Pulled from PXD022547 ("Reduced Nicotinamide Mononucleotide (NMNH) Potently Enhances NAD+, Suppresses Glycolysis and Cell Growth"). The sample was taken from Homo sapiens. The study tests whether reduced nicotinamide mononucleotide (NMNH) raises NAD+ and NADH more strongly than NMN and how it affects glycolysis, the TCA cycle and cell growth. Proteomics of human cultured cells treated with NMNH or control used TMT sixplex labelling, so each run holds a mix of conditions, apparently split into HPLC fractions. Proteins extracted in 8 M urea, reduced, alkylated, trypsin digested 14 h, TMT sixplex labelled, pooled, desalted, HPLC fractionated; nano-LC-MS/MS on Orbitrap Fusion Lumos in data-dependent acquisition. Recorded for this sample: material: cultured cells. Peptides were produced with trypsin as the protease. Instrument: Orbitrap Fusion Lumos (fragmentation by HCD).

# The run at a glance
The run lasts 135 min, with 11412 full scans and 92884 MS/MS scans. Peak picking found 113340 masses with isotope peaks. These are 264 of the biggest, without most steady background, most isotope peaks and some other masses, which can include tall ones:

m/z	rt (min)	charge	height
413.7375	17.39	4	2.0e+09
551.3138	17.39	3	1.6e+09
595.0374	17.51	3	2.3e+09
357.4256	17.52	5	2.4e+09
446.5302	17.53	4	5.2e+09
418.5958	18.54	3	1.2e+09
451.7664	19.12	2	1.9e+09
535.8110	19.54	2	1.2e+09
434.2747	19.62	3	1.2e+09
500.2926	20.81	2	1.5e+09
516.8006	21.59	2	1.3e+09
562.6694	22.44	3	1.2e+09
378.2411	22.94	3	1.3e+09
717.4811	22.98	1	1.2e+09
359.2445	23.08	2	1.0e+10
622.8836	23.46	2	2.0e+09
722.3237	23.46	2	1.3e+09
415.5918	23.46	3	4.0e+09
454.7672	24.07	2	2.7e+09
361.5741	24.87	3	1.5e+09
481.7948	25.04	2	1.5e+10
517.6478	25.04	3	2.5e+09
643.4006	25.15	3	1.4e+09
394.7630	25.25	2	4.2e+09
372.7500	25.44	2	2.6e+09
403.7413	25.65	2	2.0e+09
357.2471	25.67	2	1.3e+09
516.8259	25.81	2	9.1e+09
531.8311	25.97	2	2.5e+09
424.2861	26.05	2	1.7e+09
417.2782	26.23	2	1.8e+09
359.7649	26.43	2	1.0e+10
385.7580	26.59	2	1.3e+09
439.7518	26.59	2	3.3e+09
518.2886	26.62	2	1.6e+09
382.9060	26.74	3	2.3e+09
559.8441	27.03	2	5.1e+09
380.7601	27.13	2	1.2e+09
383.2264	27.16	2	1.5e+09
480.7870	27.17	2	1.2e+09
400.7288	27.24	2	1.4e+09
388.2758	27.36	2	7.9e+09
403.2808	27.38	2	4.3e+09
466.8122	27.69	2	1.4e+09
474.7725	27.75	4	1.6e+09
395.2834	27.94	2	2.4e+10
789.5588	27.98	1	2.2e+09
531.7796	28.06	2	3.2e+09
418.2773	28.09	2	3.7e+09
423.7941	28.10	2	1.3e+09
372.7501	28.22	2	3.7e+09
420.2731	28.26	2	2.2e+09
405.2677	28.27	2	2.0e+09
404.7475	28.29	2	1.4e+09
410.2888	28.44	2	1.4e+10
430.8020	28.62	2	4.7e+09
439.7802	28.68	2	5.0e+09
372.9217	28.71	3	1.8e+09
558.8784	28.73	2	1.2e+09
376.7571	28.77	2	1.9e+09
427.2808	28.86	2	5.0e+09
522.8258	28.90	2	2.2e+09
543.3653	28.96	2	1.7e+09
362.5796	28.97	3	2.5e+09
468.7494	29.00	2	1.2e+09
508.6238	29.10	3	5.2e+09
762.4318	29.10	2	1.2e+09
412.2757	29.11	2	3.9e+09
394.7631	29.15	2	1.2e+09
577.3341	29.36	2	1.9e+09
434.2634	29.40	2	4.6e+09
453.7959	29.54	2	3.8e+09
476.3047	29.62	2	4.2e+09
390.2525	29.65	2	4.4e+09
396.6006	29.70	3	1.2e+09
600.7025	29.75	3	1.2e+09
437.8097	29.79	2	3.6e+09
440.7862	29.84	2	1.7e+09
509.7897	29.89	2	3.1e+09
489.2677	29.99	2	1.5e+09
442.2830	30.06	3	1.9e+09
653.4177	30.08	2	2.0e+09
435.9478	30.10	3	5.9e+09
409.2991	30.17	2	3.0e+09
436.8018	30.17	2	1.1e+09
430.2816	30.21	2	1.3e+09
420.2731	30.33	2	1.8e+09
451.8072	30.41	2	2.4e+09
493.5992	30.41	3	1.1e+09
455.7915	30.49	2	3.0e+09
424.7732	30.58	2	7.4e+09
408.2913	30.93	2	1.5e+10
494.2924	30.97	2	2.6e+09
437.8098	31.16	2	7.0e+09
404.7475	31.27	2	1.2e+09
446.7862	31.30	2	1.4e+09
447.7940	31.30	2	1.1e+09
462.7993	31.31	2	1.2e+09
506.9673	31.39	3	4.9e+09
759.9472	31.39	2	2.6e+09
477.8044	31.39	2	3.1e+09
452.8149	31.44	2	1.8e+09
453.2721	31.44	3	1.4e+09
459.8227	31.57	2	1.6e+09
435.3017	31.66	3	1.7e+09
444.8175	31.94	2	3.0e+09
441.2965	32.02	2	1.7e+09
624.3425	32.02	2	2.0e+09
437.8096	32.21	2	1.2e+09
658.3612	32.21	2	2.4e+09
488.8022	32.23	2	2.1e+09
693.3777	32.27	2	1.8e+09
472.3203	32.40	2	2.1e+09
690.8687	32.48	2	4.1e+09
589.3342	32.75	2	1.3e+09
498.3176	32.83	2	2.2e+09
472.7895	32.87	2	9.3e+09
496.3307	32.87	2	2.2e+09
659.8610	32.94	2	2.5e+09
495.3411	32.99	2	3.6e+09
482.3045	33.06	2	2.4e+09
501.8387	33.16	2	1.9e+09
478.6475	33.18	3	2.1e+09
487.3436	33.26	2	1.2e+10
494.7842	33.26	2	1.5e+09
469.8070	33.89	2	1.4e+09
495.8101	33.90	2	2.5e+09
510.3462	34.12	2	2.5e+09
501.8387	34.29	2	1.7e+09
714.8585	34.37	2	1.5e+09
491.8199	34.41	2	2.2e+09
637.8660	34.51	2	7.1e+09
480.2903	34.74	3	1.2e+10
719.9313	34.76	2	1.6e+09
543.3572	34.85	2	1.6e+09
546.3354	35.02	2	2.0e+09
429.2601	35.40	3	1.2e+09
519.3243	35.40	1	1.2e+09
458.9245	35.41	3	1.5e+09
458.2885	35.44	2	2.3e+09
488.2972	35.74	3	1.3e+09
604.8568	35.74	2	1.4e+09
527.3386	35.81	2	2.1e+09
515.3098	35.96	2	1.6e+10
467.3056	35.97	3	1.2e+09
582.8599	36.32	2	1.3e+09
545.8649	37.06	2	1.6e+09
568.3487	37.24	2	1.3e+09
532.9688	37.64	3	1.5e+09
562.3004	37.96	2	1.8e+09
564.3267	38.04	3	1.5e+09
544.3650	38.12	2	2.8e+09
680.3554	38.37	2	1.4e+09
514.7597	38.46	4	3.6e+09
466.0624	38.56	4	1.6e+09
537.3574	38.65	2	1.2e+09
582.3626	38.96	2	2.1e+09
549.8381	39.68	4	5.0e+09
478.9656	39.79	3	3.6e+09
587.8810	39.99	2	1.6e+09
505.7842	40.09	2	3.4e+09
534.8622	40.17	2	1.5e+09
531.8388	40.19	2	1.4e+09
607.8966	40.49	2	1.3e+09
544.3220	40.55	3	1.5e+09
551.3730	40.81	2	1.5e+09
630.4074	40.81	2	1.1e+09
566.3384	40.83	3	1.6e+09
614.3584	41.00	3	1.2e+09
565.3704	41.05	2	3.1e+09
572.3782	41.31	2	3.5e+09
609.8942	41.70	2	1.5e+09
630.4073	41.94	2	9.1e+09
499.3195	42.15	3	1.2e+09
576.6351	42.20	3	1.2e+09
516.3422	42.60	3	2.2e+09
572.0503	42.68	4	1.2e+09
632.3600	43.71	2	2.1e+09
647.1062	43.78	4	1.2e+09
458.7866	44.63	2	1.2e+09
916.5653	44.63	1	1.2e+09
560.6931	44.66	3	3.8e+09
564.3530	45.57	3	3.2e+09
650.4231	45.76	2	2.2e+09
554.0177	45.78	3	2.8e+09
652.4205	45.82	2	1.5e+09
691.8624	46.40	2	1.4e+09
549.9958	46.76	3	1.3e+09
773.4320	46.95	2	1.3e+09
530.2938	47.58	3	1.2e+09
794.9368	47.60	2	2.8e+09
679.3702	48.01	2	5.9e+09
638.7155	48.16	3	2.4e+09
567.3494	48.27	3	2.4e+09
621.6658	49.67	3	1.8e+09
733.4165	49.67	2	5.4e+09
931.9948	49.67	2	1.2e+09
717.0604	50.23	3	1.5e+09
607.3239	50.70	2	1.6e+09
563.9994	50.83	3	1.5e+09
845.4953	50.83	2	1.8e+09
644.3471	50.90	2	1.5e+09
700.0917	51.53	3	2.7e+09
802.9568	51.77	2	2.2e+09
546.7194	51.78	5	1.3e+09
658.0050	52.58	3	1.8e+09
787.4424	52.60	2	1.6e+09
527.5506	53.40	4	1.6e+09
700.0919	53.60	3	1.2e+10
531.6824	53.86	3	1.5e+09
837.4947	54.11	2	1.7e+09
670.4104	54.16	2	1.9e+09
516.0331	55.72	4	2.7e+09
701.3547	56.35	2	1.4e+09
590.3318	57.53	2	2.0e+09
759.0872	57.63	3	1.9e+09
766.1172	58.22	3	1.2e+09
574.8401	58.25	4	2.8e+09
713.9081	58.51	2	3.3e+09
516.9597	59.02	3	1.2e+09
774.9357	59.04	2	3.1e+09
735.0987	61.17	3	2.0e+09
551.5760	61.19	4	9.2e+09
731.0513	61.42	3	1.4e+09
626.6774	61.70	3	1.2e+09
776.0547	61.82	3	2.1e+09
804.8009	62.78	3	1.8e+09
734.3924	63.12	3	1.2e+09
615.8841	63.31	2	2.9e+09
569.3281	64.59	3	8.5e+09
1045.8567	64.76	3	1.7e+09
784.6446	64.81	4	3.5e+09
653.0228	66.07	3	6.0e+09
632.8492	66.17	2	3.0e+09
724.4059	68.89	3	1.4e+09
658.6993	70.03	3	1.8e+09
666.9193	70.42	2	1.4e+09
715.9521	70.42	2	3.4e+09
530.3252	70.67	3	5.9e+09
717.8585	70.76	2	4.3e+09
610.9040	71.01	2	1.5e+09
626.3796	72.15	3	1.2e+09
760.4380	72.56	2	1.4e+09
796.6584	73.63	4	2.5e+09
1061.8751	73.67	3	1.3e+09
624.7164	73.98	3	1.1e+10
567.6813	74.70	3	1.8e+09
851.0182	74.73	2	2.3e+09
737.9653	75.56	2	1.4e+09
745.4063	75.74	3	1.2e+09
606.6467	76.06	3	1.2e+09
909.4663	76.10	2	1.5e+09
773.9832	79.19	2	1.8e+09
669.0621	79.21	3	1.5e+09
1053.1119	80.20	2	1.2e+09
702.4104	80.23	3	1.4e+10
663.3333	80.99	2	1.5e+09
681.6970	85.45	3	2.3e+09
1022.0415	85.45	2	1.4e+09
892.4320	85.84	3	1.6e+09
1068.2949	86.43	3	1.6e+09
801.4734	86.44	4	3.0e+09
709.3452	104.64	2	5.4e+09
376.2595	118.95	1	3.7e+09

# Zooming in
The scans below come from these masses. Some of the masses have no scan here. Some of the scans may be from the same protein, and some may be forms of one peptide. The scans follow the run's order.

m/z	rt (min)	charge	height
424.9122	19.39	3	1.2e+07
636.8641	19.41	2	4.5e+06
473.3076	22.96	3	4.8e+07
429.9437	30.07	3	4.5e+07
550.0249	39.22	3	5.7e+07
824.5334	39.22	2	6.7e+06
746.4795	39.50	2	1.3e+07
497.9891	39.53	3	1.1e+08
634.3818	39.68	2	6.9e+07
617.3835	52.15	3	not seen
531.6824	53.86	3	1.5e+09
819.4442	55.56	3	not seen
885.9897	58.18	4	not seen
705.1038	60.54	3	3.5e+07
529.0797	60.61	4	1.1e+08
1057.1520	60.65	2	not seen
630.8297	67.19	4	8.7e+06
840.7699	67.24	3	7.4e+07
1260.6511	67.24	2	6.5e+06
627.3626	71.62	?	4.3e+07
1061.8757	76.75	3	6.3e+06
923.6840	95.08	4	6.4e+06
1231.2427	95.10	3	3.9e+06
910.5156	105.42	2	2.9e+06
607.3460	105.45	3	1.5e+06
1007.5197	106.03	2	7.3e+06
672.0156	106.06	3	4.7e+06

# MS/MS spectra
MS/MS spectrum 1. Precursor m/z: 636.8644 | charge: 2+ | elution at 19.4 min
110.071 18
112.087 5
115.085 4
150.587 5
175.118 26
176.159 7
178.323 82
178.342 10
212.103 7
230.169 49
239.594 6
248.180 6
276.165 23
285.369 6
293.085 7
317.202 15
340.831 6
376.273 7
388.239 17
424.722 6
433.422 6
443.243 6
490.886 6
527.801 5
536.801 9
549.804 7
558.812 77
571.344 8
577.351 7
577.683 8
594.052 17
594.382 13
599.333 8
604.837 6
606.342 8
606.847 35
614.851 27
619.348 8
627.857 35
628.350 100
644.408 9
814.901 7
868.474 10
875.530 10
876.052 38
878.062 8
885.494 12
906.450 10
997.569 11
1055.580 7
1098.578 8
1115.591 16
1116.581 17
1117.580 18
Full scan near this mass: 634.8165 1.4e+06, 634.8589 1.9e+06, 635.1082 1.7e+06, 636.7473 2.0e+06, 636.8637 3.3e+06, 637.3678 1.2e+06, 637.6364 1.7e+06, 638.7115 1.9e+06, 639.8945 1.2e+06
Annotated peaks: 112.09: R-17 immonium, 175.12: y1, 212.10: internal PGG, 230.17: tag ion, 276.17: y2, 317.20: b1, 388.24: b2, 443.24: y8^2+, 549.80: b9^2+, 599.33: b5, 627.86: precursor-18^2+, 628.35: precursor-17^2+, 885.49: y8, 997.57: b8
Best hit: (+229.16)-SAPGGIRETR
Conf.: 95%

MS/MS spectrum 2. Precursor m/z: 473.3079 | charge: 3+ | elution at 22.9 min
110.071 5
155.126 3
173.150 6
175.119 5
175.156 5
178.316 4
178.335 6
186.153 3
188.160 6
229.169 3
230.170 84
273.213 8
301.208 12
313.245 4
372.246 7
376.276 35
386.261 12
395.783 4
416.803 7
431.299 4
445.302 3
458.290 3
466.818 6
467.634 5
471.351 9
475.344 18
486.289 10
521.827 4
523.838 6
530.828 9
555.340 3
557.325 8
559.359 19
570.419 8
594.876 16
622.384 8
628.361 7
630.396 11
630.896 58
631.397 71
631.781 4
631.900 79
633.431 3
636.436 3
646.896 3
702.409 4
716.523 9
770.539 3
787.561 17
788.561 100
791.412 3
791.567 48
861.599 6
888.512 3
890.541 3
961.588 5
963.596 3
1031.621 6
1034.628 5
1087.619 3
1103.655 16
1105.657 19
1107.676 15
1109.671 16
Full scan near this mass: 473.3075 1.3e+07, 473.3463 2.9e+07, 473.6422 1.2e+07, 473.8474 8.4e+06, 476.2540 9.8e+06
Annotated peaks: 230.17: tag ion, 273.21: a1, 301.21: b1, 372.25: b2, 376.28: y1, 395.78: y3^2+, 431.30: y4^2+, 458.29: a3, 466.82: y5^2+, 467.63: precursor-17^3+, 486.29: b3, 521.83: b7^2+, 523.84: y6^2+, 557.33: b4, 559.36: y7^2+, 628.36: b5, 861.60: y4
Best hit: (+229.16)-AANAAGK(+229.16)K(+229.16)
Conf.: 99%

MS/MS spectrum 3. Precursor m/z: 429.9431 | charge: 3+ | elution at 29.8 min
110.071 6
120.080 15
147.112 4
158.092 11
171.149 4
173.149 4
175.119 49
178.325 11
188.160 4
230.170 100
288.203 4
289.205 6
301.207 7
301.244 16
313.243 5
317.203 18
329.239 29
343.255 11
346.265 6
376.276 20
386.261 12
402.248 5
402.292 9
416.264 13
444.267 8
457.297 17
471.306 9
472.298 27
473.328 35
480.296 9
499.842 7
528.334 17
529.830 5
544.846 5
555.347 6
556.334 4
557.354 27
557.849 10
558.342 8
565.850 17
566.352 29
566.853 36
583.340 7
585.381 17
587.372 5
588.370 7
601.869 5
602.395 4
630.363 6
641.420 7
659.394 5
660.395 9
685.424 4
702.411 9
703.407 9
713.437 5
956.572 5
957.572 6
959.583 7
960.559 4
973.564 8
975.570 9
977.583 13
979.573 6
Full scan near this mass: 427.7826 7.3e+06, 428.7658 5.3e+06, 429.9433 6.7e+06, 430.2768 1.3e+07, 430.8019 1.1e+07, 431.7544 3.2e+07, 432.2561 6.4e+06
Annotated peaks: 158.09: y1-17, 175.12: y1, 230.17: tag ion, 301.24: a1, 329.24: b1, 416.26: y5^2+, 457.30: b2, 480.30: y6^2+, 499.84: b5^2+, 528.33: b3, 557.35: b6^2+, 641.42: b4, 959.58: y6
Best hit: (+229.16)-VQALK(+229.16)DR
Conf.: 98%

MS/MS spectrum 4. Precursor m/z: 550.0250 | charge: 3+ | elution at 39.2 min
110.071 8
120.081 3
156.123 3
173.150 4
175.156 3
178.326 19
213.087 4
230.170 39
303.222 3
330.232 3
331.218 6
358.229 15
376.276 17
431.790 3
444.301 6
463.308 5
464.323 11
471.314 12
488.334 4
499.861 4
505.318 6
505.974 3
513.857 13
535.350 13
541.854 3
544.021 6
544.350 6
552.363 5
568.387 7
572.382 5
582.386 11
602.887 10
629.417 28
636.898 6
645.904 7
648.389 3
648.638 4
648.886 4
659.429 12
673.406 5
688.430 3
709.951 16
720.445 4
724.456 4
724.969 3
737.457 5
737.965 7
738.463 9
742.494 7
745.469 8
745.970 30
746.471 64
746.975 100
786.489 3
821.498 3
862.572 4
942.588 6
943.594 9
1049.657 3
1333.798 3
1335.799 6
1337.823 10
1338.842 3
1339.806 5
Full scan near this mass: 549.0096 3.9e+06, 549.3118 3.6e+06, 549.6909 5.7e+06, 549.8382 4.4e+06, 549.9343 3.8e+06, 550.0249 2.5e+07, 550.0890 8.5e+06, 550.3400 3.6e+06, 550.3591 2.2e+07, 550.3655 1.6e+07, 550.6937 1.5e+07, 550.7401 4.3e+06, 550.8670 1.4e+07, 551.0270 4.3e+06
Annotated peaks: 230.17: tag ion, 303.22: a1, 331.22: b1, 376.28: y1, 431.79: y3^2+, 444.30: b2, 488.33: y4^2+, 505.32: y2, 544.02: precursor-18^3+, 544.35: precursor-17^3+, 552.36: y5^2+, 572.38: b6^2+, 602.89: y6^2+, 636.90: b7^2+, 659.43: y7^2+, 673.41: b4, 786.49: b5, 862.57: y3
Best hit: (+229.16)-TLTQIK(+229.16)EK(+229.16)
Conf.: 99%

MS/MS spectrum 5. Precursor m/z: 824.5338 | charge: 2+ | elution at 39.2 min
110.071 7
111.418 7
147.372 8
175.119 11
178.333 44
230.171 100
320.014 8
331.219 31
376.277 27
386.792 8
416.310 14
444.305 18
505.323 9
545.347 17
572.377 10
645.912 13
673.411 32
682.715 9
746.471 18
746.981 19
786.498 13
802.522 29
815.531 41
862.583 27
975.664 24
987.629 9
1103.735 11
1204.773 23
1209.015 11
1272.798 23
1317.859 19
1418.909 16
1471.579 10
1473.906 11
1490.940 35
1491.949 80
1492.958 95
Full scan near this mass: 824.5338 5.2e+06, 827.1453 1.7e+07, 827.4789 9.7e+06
The same neutral mass as scan 4, in a different charge state and at about the same time. The peaks in common include scan 4's b1, b2, b4, b5, b6^2+, y1, y2 and y3.
Annotated peaks: 230.17: tag ion, 331.22: b1, 376.28: y1, 416.31: a2, 444.31: b2, 505.32: y2, 545.35: b3, 572.38: b6^2+, 673.41: b4, 786.50: b5, 815.53: precursor-18^2+, 862.58: y3, 975.66: y4, 1103.74: y5, 1204.77: y6, 1272.80: b7, 1317.86: y7
Best hit: (+229.16)-TLTQIK(+229.16)EK(+229.16)
Conf.: 99%

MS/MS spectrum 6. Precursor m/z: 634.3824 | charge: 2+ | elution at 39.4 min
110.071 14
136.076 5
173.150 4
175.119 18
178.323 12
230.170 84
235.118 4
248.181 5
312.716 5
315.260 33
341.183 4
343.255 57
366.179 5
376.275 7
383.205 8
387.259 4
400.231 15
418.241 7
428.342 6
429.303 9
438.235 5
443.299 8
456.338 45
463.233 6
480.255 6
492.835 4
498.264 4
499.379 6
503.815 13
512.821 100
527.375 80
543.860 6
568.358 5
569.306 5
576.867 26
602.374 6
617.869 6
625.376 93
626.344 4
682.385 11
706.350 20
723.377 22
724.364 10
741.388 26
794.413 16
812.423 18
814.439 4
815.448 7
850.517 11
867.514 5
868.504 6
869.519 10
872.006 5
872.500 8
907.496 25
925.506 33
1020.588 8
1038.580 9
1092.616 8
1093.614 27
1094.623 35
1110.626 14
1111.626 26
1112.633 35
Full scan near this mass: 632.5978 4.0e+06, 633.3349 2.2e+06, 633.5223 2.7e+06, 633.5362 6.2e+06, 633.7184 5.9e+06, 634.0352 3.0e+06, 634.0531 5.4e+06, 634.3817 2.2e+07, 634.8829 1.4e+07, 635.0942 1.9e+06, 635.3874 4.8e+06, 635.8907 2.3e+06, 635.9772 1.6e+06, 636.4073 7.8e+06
Annotated peaks: 175.12: y1, 230.17: tag ion, 315.26: a1, 343.26: b1, 428.34: a2, 456.34: b2, 499.38: a3, 527.38: b3, 625.38: precursor-18^2+, 723.38: y7-18, 724.36: y7-17, 741.39: y7, 794.41: y8-18, 812.42: y8, 907.50: y9-18, 925.51: y9
Best hit: (+229.16)-LLAPPSTPSR
Conf.: 50%

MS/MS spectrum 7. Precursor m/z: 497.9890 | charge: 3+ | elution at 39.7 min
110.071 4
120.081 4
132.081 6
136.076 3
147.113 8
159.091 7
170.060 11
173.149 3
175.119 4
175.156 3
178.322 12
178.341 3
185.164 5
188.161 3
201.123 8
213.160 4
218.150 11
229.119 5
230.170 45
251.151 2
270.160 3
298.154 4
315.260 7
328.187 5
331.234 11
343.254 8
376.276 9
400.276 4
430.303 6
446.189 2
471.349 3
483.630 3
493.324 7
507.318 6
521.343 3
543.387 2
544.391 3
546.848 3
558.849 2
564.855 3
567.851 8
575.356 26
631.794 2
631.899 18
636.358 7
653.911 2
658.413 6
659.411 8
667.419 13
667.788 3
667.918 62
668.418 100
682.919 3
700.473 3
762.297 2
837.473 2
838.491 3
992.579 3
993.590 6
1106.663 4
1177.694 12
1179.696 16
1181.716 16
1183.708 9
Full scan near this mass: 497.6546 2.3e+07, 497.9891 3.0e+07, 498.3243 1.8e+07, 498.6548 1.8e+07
Annotated peaks: 230.17: tag ion, 315.26: a1, 343.25: b1, 376.28: y1, 400.28: b2, 471.35: a3, 493.32: b5^2+, 507.32: y2, 546.85: y5^2+, 558.85: b6^2+, 575.36: y6^2+, 636.36: y3
Best hit: (+229.16)-LGVK(+229.16)EMK(+229.16)
Conf.: 90%

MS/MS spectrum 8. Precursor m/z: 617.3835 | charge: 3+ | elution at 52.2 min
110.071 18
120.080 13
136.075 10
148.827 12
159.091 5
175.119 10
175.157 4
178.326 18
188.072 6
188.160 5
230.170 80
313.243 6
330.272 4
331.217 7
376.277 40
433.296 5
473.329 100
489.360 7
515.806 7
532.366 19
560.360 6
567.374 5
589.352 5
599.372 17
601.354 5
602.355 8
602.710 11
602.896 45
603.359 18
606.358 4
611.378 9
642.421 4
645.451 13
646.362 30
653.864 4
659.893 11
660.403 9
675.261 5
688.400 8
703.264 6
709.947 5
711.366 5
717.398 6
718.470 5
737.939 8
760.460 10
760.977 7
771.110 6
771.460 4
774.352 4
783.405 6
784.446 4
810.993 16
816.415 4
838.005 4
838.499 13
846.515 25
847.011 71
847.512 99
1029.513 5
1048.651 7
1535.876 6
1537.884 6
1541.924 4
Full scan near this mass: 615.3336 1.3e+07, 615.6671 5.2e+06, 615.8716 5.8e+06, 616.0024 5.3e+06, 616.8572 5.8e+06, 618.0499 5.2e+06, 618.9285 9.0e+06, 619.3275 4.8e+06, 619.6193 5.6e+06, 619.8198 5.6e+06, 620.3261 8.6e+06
Annotated peaks: 230.17: tag ion, 331.22: b1, 376.28: y1, 532.37: y3, 567.37: y6^2+, 602.90: y7^2+, 603.36: b7^2+, 611.38: precursor-18^3+, 645.45: y4, 646.36: b4, 659.89: b8^2+, 660.40: y8^2+, 688.40: b9^2+, 709.95: y9^2+, 717.40: b5, 737.94: b10^2+, 760.46: y10^2+
Best hit: (+229.16)-TTVDAMK(+229.16)LGVK(+229.16)
Conf.: 99%

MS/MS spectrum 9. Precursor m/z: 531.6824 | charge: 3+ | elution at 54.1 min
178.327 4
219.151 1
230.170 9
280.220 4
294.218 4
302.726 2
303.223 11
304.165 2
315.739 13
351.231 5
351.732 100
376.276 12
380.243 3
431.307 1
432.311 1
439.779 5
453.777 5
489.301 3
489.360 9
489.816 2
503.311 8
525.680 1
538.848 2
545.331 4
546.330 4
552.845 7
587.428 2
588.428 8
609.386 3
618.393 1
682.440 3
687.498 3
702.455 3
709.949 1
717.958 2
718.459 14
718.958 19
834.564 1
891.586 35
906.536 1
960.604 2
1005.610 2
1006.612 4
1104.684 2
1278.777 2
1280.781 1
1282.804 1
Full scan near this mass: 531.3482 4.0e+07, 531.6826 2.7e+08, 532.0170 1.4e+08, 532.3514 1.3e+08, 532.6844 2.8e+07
Annotated peaks: -
Best hit: none found

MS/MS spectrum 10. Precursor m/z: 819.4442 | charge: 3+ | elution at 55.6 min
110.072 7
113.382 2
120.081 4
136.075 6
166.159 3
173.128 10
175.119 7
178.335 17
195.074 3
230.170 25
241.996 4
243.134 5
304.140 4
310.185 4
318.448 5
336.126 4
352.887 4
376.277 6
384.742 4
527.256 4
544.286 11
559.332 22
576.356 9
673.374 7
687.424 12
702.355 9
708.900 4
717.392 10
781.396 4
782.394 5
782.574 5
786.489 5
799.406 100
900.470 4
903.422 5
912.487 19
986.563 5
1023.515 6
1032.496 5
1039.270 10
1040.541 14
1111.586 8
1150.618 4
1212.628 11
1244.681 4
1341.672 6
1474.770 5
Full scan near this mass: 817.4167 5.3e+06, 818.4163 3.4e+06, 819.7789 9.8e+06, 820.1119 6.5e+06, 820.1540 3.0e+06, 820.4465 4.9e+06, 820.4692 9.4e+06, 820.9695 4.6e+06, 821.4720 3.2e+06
Annotated peaks: 175.12: y1, 230.17: tag ion, 243.13: internal LE, 384.74: b5-18^2+, 527.26: y5-17, 544.29: y5, 673.37: b10^2+, 687.42: b4, 702.36: y7, 708.90: b11^2+, 781.40: y8-18, 786.49: b5, 799.41: y8, 912.49: y9, 1023.52: y10-17, 1040.54: y10, 1111.59: y11, 1212.63: y12, 1244.68: b9, 1341.67: y13
Best hit: TLDK(+229.16)VSLEETAQLPSAPQGSR
Conf.: 99%

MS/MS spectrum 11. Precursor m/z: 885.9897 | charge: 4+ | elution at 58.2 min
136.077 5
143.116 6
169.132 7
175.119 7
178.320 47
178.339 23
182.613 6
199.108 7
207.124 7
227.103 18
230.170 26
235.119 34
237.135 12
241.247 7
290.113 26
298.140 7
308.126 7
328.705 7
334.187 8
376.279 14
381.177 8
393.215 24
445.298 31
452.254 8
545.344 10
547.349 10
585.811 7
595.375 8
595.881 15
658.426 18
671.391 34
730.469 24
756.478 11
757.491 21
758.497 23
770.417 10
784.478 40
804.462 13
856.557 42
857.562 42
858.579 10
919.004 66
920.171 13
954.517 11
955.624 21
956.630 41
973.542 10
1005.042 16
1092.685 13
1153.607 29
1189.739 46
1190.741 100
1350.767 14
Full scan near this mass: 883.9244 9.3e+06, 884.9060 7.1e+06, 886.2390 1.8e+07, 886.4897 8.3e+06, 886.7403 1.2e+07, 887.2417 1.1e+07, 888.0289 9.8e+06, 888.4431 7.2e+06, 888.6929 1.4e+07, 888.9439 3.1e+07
Annotated peaks: 230.17: tag ion, 298.14: internal PEA, 376.28: y1, 445.30: b2, 671.39: b4, 730.47: y5, 756.48: a5, 770.42: y13^2+, 784.48: b5, 919.00: y16^2+, 954.52: y17^2+, 973.54: y8, 1005.04: y18^2+, 1153.61: y21^2+
Best hit: SK(+229.16)PELPPGLSPEATAPVTPSRPEGGEPGLSK(+229.16)
Conf.: 90%

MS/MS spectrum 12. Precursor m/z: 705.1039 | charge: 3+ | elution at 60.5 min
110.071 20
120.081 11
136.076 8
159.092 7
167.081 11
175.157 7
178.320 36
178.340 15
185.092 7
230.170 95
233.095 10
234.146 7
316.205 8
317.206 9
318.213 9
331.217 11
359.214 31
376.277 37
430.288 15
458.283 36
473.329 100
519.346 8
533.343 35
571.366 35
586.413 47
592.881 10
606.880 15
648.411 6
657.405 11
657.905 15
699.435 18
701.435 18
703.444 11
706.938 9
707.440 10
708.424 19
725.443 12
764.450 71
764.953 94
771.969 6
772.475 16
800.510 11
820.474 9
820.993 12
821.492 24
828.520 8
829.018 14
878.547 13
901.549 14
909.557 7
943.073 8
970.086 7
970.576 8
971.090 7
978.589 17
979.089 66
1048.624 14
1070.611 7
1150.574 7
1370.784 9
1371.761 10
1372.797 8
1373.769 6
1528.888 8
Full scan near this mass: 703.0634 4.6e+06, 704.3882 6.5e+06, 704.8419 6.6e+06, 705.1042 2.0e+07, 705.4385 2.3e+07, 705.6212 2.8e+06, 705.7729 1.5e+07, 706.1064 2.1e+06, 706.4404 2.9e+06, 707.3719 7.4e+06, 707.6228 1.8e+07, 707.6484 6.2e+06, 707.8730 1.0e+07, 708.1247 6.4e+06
Annotated peaks: 110.07: H immonium, 120.08: F immonium, 230.17: tag ion, 331.22: a1, 359.21: b1, 376.28: y1, 430.29: a2, 458.28: b2, 473.33: y2, 533.34: b5^2+, 571.37: b3, 586.41: y3, 606.88: b6^2+, 657.41: b7^2+, 657.91: b7^2+ isotope, 699.44: precursor-17^3+, 701.44: y4, 703.44: y8^2+, 706.94: b8^2+, 707.44: b8^2+ isotope, 708.42: b4, 764.45: b9^2+, 764.95: b9^2+ isotope, 771.97: y9^2+, 800.51: y5, 820.99: b10^2+, 828.52: y10^2+, 829.02: y10^2+ isotope, 901.55: y6, 1048.62: y7
Best hit: (+229.16)-EVLHK(+229.16)FTVDLPK(+229.16)
Conf.: 99%

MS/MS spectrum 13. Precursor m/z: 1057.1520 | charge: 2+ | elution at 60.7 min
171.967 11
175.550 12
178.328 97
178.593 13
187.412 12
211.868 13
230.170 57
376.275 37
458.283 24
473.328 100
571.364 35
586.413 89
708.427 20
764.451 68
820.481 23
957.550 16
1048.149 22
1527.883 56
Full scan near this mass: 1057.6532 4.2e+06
Same neutral mass as scan 12, in a different charge state and at about the same time. Shared peaks include that scan's b2, b3, b4, b9^2+, y1, y2 and y3.
Annotated peaks: 230.17: tag ion, 376.28: y1, 458.28: b2, 473.33: y2, 571.36: b3, 586.41: y3, 708.43: b4, 764.45: b9^2+, 1048.15: precursor-18^2+, 1527.88: b9
Best hit: (+229.16)-EVLHK(+229.16)FTVDLPK(+229.16)
Conf.: 99%

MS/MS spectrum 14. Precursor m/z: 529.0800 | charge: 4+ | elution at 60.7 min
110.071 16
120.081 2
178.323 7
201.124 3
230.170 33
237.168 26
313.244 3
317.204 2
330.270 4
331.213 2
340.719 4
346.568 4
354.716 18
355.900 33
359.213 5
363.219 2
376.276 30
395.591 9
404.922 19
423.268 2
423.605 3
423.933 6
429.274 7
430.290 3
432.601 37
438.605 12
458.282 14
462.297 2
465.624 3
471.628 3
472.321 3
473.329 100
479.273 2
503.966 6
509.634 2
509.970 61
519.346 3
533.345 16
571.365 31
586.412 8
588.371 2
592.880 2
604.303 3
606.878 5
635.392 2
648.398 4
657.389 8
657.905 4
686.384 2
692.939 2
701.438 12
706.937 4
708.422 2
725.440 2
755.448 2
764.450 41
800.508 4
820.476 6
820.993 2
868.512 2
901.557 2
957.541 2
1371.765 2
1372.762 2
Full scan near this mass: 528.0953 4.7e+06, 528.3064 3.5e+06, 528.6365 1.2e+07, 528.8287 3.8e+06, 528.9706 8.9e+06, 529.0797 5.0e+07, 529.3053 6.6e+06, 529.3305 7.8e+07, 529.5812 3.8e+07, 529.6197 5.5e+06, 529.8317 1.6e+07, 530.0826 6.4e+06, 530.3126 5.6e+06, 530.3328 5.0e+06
The same neutral mass as scan 12, at another charge and at about the same time. Recurring here: scan 12's b9^2+, b10^2+, y1, y2, y3, y4, y5 and y6.
Annotated peaks: 110.07: H immonium, 120.08: F immonium, 201.12: internal TV, 230.17: tag ion, 237.17: y2^2+, 354.72: b4^2+, 355.90: b5^3+, 359.21: b1, 376.28: y1, 404.92: b6^3+, 430.29: a2, 438.61: b7^3+, 458.28: b2, 471.63: b8^3+, 473.33: y2, 509.97: b9^3+, 533.35: b5^2+, 571.37: b3, 586.41: y3, 606.88: b6^2+, 648.40: b7-18^2+, 701.44: y4, 706.94: b8^2+, 708.42: b4, 755.45: b9-18^2+, 764.45: b9^2+, 800.51: y5, 820.99: b10^2+, 901.56: y6
Best hit: (+229.16)-EVLHK(+229.16)FTVDLPK(+229.16)
Conf.: 99%

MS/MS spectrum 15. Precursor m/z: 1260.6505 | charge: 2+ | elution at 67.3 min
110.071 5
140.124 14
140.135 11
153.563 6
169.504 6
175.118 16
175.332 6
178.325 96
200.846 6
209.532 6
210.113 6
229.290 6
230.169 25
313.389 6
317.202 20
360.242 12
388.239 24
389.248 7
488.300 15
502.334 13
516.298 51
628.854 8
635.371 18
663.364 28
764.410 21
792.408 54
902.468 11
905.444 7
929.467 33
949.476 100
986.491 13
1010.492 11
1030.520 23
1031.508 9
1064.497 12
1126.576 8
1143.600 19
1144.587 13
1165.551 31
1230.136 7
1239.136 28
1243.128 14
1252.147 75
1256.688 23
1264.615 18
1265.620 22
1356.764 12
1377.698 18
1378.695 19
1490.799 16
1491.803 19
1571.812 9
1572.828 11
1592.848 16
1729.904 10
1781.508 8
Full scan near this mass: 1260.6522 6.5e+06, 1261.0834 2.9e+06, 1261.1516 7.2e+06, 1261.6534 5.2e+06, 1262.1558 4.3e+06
Annotated peaks: 110.07: H immonium, 175.12: y1, 230.17: tag ion, 317.20: b1, 360.24: a2, 388.24: b2, 389.25: y3, 488.30: a3, 502.33: y4, 516.30: b3, 635.37: a4, 663.36: b4, 764.41: a5, 792.41: b5, 929.47: b6, 949.48: y8, 1030.52: b7, 1064.50: y9, 1126.58: b8-17, 1143.60: b8, 1165.55: y10, 1252.15: precursor-17^2+, 1256.69: b9, 1264.62: y11, 1265.62: y11 isotope, 1377.70: y12, 1378.70: y12 isotope, 1490.80: y13, 1491.80: y13 isotope, 1571.81: b12, 1572.83: b12 isotope, 1729.90: b14
Best hit: (+229.16)-SAQFEHTLLVTDTGC(+57.02)EILTR
Conf.: 99%

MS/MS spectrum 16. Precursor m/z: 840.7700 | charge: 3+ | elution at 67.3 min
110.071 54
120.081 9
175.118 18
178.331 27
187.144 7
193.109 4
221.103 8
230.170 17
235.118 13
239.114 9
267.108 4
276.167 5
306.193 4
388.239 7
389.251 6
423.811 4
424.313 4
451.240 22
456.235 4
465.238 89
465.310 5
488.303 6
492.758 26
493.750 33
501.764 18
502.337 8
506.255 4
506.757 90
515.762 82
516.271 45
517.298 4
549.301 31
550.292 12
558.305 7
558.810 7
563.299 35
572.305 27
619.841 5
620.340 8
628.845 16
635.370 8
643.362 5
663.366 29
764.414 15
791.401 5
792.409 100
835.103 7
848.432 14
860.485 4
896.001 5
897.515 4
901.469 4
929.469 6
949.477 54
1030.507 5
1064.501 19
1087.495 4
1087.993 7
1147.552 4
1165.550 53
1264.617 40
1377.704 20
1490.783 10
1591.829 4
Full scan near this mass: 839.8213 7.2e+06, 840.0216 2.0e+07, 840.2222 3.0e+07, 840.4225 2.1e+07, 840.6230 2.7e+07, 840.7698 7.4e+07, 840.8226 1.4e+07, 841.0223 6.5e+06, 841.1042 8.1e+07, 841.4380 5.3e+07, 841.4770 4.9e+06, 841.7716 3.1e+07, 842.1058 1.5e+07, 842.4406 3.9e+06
The same neutral mass as scan 15, in a different charge state and at about the same time. Shared peaks include scan 15's y3, y4, y8, y9, y10, y11, y12 and y13.
Annotated peaks: 110.07: H immonium, 120.08: F immonium, 175.12: y1, 221.10: internal HT-18, 230.17: tag ion, 239.11: internal HT, 267.11: internal EH, 276.17: y2, 388.24: b2, 389.25: y3, 456.24: b6-18^2+, 465.24: b6^2+, 488.30: a3, 502.34: y4, 506.76: b7-18^2+, 515.76: b7^2+, 563.30: b8-18^2+, 572.31: b8^2+, 619.84: b9-18^2+, 628.85: b9^2+, 635.37: a4, 663.37: b4, 764.41: a5, 791.40: y6, 792.41: b5, 835.10: precursor-17^3+, 848.43: y7, 901.47: a6, 929.47: b6, 949.48: y8, 1030.51: b7, 1064.50: y9, 1147.55: y10-18, 1165.55: y10, 1264.62: y11, 1377.70: y12, 1490.78: y13, 1591.83: y14
Best hit: (+229.16)-SAQFEHTLLVTDTGC(+57.02)EILTR
Conf.: 99%

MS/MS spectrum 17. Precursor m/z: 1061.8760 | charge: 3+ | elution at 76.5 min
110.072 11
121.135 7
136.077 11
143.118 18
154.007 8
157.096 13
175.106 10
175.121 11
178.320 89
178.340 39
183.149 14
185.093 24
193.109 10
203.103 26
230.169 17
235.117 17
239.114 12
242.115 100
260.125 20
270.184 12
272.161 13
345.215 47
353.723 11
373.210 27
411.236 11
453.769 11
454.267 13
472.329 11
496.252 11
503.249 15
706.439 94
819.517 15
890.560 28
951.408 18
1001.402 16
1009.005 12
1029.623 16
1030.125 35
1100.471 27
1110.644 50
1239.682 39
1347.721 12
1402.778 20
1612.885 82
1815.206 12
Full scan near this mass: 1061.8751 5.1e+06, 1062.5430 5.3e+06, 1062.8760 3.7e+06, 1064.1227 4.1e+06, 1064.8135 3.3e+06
Annotated peaks: -
Best hit: no confident match

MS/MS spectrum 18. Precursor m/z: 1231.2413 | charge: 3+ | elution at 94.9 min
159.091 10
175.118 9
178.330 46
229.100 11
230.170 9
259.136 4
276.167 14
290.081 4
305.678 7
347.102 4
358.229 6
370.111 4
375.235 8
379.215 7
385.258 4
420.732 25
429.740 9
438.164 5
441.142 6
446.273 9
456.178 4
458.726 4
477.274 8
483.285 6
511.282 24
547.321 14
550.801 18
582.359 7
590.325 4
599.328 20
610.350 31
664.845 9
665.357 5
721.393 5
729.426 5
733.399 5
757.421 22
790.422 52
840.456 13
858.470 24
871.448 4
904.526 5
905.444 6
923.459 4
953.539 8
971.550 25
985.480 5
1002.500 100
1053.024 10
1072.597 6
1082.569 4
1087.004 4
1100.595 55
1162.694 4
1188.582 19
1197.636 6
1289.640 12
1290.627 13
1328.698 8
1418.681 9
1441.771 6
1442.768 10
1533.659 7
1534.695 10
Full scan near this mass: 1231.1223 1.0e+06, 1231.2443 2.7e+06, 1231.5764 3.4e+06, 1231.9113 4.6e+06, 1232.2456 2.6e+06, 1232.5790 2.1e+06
Annotated peaks: 159.09: W immonium, 175.12: y1, 229.10: internal PM, 230.17: tag ion, 259.14: y2-17, 276.17: y2, 290.08: internal C(+57.02)E, 305.68: b4^2+, 347.10: internal C(+57.02)EG, 375.24: y3, 379.22: b5^2+, 420.73: b6-18^2+, 429.74: b6^2+, 446.27: y4, 477.27: b7-18^2+, 483.29: a3, 511.28: b3, 547.32: y5, 550.80: b8^2+, 582.36: a4, 590.33: b9-18^2+, 599.33: b9^2+, 610.35: b4, 664.85: b10^2+, 721.39: b11^2+, 729.43: a5, 733.40: y6, 757.42: b5, 790.42: y7, 840.46: b6-18, 858.47: b6, 905.44: y8, 953.54: b7-18, 971.55: b7, 985.48: y9-17, 1002.50: y9, 1072.60: a8, 1100.60: b8, 1188.58: y10, 1197.64: b9, 1289.64: y11, 1328.70: b10, 1418.68: y12, 1441.77: b11, 1442.77: b11 isotope
Best hit: (+229.16)-SGHVFTIEPMIC(+57.02)EGGWQDETWPDGWTAVTR
Conf.: 99%

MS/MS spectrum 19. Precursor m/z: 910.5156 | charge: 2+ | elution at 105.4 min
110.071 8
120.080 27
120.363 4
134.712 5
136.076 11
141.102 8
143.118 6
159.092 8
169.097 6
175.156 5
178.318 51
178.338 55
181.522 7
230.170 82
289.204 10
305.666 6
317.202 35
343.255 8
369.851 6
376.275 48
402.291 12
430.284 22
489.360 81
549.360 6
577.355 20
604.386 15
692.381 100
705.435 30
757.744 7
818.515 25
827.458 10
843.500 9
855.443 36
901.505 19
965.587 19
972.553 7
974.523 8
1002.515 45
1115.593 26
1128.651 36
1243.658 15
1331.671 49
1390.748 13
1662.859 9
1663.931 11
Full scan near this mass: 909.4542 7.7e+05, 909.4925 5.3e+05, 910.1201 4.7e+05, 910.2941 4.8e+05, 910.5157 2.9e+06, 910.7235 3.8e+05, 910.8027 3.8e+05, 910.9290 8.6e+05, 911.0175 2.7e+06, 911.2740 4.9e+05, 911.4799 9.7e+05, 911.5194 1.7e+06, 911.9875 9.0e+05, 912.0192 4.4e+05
Annotated peaks: 120.08: F immonium, 136.08: Y immonium, 230.17: tag ion, 289.20: a1, 317.20: b1, 376.28: y1, 402.29: a2, 430.28: b2, 489.36: y2, 549.36: a3, 577.36: b3, 604.39: y3, 692.38: b4, 705.44: y4, 818.52: y5, 855.44: b5, 901.51: precursor-18^2+, 965.59: y6, 974.52: a6, 1002.52: b6, 1115.59: b7, 1128.65: y7, 1331.67: b9, 1390.75: y9
Best hit: (+229.16)-SLFDYFLTDLK(+229.16)
Conf.: 99%

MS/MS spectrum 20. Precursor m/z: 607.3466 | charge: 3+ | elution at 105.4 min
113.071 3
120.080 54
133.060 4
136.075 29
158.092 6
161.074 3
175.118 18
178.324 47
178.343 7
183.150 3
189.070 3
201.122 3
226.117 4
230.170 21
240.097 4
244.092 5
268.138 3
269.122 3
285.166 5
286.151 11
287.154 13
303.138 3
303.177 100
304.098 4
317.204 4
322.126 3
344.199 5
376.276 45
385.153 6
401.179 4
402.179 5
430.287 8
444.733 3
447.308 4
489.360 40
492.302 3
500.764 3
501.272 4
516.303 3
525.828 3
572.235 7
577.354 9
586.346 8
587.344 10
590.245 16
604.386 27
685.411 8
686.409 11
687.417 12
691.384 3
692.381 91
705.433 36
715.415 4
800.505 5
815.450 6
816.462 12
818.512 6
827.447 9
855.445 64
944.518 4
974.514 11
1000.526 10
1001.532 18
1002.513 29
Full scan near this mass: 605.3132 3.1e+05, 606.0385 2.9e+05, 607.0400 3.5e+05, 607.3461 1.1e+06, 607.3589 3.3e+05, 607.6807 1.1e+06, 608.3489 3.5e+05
Same neutral mass as scan 19, at another charge and at about the same time. Shared peaks include scan 19's b4, b5, b6, y1, y2, y3, y4 and y5.
Annotated peaks: 120.08: F immonium, 136.08: Y immonium, 230.17: tag ion, 317.20: b1, 376.28: y1, 430.29: b2, 489.36: y2, 577.35: b3, 604.39: y3, 687.42: y4-18, 692.38: b4, 705.43: y4, 800.51: y5-18, 818.51: y5, 827.45: a5, 855.45: b5, 974.51: a6, 1002.51: b6
Best hit: (+229.16)-SLFDYFLTDLK(+229.16)
Conf.: 99%

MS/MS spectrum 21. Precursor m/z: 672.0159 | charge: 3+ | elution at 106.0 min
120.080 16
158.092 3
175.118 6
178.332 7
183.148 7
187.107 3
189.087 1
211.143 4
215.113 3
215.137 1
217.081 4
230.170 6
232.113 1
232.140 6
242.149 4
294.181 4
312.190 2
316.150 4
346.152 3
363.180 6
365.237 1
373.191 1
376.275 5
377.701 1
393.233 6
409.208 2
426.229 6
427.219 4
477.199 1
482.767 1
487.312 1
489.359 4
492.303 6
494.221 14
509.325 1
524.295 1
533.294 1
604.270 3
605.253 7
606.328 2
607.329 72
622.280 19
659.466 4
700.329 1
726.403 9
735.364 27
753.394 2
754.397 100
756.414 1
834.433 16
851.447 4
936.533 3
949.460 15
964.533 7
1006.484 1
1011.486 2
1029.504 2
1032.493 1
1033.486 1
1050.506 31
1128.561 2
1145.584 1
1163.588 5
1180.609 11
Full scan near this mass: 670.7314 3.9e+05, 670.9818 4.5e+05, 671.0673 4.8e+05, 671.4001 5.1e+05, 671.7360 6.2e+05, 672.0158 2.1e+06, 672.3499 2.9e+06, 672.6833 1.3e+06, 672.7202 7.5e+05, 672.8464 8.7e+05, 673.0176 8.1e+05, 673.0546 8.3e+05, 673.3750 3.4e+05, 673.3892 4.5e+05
Annotated peaks: 120.08: F immonium, 158.09: y1-17, 175.12: y1, 183.15: internal PI-28, 189.09: internal TD-28, 211.14: internal PI, 215.11: y2-17, 215.14: internal IT, 217.08: internal TD, 230.17: tag ion, 232.14: y2, 242.15: internal LQ, 294.18: internal PIT-18, 312.19: internal PIT, 316.15: internal TDV, 346.15: y3-17, 363.18: y3, 365.24: a1, 373.19: internal LQM, 393.23: b1, 409.21: y7-17^2+, 427.22: internal PITD, 477.20: y4-17, 492.30: b2, 494.22: y4, 605.25: y5-17, 607.33: b3, 622.28: y5, 726.40: a4, 735.36: y6, 754.40: b4, 834.43: y7, 851.45: b5, 936.53: a6, 949.46: y8, 964.53: b6, 1032.49: y9-18, 1033.49: y9-17, 1050.51: y9, 1145.58: y10-18, 1163.59: y10, 1180.61: b8
Best hit: (+229.16)-YVDFPITDVLQMMGR
Conf.: 99%

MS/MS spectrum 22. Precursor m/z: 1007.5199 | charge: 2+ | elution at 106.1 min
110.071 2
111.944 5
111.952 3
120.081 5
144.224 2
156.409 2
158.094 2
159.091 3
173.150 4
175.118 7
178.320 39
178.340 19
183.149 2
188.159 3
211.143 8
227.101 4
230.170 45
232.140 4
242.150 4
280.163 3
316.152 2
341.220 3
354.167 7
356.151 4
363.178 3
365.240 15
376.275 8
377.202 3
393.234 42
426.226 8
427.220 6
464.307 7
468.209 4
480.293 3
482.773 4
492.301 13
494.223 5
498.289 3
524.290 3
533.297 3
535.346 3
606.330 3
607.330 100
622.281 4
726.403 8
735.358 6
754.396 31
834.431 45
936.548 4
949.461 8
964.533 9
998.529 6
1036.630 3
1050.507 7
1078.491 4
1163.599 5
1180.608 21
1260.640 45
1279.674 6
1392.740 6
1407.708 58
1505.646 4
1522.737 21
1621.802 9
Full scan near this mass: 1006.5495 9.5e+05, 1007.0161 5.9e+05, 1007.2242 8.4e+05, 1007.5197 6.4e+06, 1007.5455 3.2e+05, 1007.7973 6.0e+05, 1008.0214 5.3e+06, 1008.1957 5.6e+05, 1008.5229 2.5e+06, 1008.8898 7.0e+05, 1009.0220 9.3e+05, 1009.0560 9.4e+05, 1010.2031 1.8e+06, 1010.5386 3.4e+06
The same neutral mass as scan 21, in a different charge state and at about the same time. The peaks in common include scan 21's y3, y4, y5, y6, y7, y8, y9 and y10.
Annotated peaks: 120.08: F immonium, 158.09: y1-17, 175.12: y1, 183.15: internal PI-28, 211.14: internal PI, 230.17: tag ion, 232.14: y2, 242.15: internal LQ, 316.15: internal TDV, 341.22: internal VLQ, 363.18: y3, 365.24: a1, 393.23: b1, 427.22: internal PITD, 464.31: a2, 492.30: b2, 494.22: y4, 607.33: b3, 622.28: y5, 726.40: a4, 735.36: y6, 754.40: b4, 834.43: y7, 949.46: y8, 964.53: b6, 1050.51: y9, 1163.60: y10, 1180.61: b8, 1260.64: y11, 1279.67: b9, 1407.71: y12, 1522.74: y13, 1621.80: y14
Best hit: (+229.16)-YVDFPITDVLQMMGR
Conf.: 99%

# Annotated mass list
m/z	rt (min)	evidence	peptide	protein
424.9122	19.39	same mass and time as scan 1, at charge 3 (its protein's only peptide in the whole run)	(+229.16)-SAPGGIRETR	MLF2 (rests on one peptide)
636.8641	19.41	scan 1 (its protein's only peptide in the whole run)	(+229.16)-SAPGGIRETR	MLF2 (rests on one peptide)
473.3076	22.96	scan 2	(+229.16)-AANAAGK(+229.16)K(+229.16)	DNTTIP2
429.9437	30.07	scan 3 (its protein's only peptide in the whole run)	(+229.16)-VQALK(+229.16)DR	LSM1 (rests on one peptide)
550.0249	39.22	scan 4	(+229.16)-TLTQIK(+229.16)EK(+229.16)	DNTTIP2
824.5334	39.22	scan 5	(+229.16)-TLTQIK(+229.16)EK(+229.16)	DNTTIP2
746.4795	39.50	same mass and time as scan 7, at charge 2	(+229.16)-LGVK(+229.16)EMK(+229.16)	CHMP5
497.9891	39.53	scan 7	(+229.16)-LGVK(+229.16)EMK(+229.16)	CHMP5
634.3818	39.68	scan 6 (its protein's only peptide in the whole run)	(+229.16)-LLAPPSTPSR (uncertain)	FAM110D, if the peptide is right (rests on one peptide)
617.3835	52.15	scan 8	(+229.16)-TTVDAMK(+229.16)LGVK(+229.16)	CHMP5
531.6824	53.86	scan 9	unknown	-
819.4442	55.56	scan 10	TLDK(+229.16)VSLEETAQLPSAPQGSR	PYM1
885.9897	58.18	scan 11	SK(+229.16)PELPPGLSPEATAPVTPSRPEGGEPGLSK(+229.16)	PYM1
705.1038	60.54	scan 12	(+229.16)-EVLHK(+229.16)FTVDLPK(+229.16)	ETF1
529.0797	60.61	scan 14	(+229.16)-EVLHK(+229.16)FTVDLPK(+229.16)	ETF1
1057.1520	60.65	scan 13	(+229.16)-EVLHK(+229.16)FTVDLPK(+229.16)	ETF1
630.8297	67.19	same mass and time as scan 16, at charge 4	(+229.16)-SAQFEHTLLVTDTGC(+57.02)EILTR	METAP1
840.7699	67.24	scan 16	(+229.16)-SAQFEHTLLVTDTGC(+57.02)EILTR	METAP1
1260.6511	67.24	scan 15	(+229.16)-SAQFEHTLLVTDTGC(+57.02)EILTR	METAP1
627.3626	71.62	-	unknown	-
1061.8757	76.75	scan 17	unknown	-
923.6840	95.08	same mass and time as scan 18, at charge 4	(+229.16)-SGHVFTIEPMIC(+57.02)EGGWQDETWPDGWTAVTR	METAP1
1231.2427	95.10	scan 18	(+229.16)-SGHVFTIEPMIC(+57.02)EGGWQDETWPDGWTAVTR	METAP1
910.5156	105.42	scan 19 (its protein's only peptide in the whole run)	(+229.16)-SLFDYFLTDLK(+229.16)	TIGAR (rests on one peptide)
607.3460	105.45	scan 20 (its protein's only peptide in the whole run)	(+229.16)-SLFDYFLTDLK(+229.16)	TIGAR (rests on one peptide)
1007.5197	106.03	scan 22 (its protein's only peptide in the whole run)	(+229.16)-YVDFPITDVLQMMGR	ASCC3 (rests on one peptide)
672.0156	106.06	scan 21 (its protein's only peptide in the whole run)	(+229.16)-YVDFPITDVLQMMGR	ASCC3 (rests on one peptide)

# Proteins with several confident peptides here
- Scans 2, 4 and 5: 2 peptides of Deoxynucleotidyltransferase terminal-interacting protein 2 (DNTTIP2, Q5QJE6). These scans cover residues 591-598 and 740-747 of its 756 residues.
- Scans 7 and 8: 2 peptides of Charged multivesicular body protein 5 (CHMP5, Q9NZZ3). These scans cover residues 104-117 of its 219 residues.
- Scans 10 and 11: 2 peptides of Partner of Y14 and mago (PYM1, Q9BRP8). These scans cover residues 55-85 and 112-132 of its 204 residues.
- Scans 15, 16 and 18: 2 peptides of Methionine aminopeptidase 1 (METAP1, P53582). These scans cover residues 320-349 and 354-373 of its 386 residues.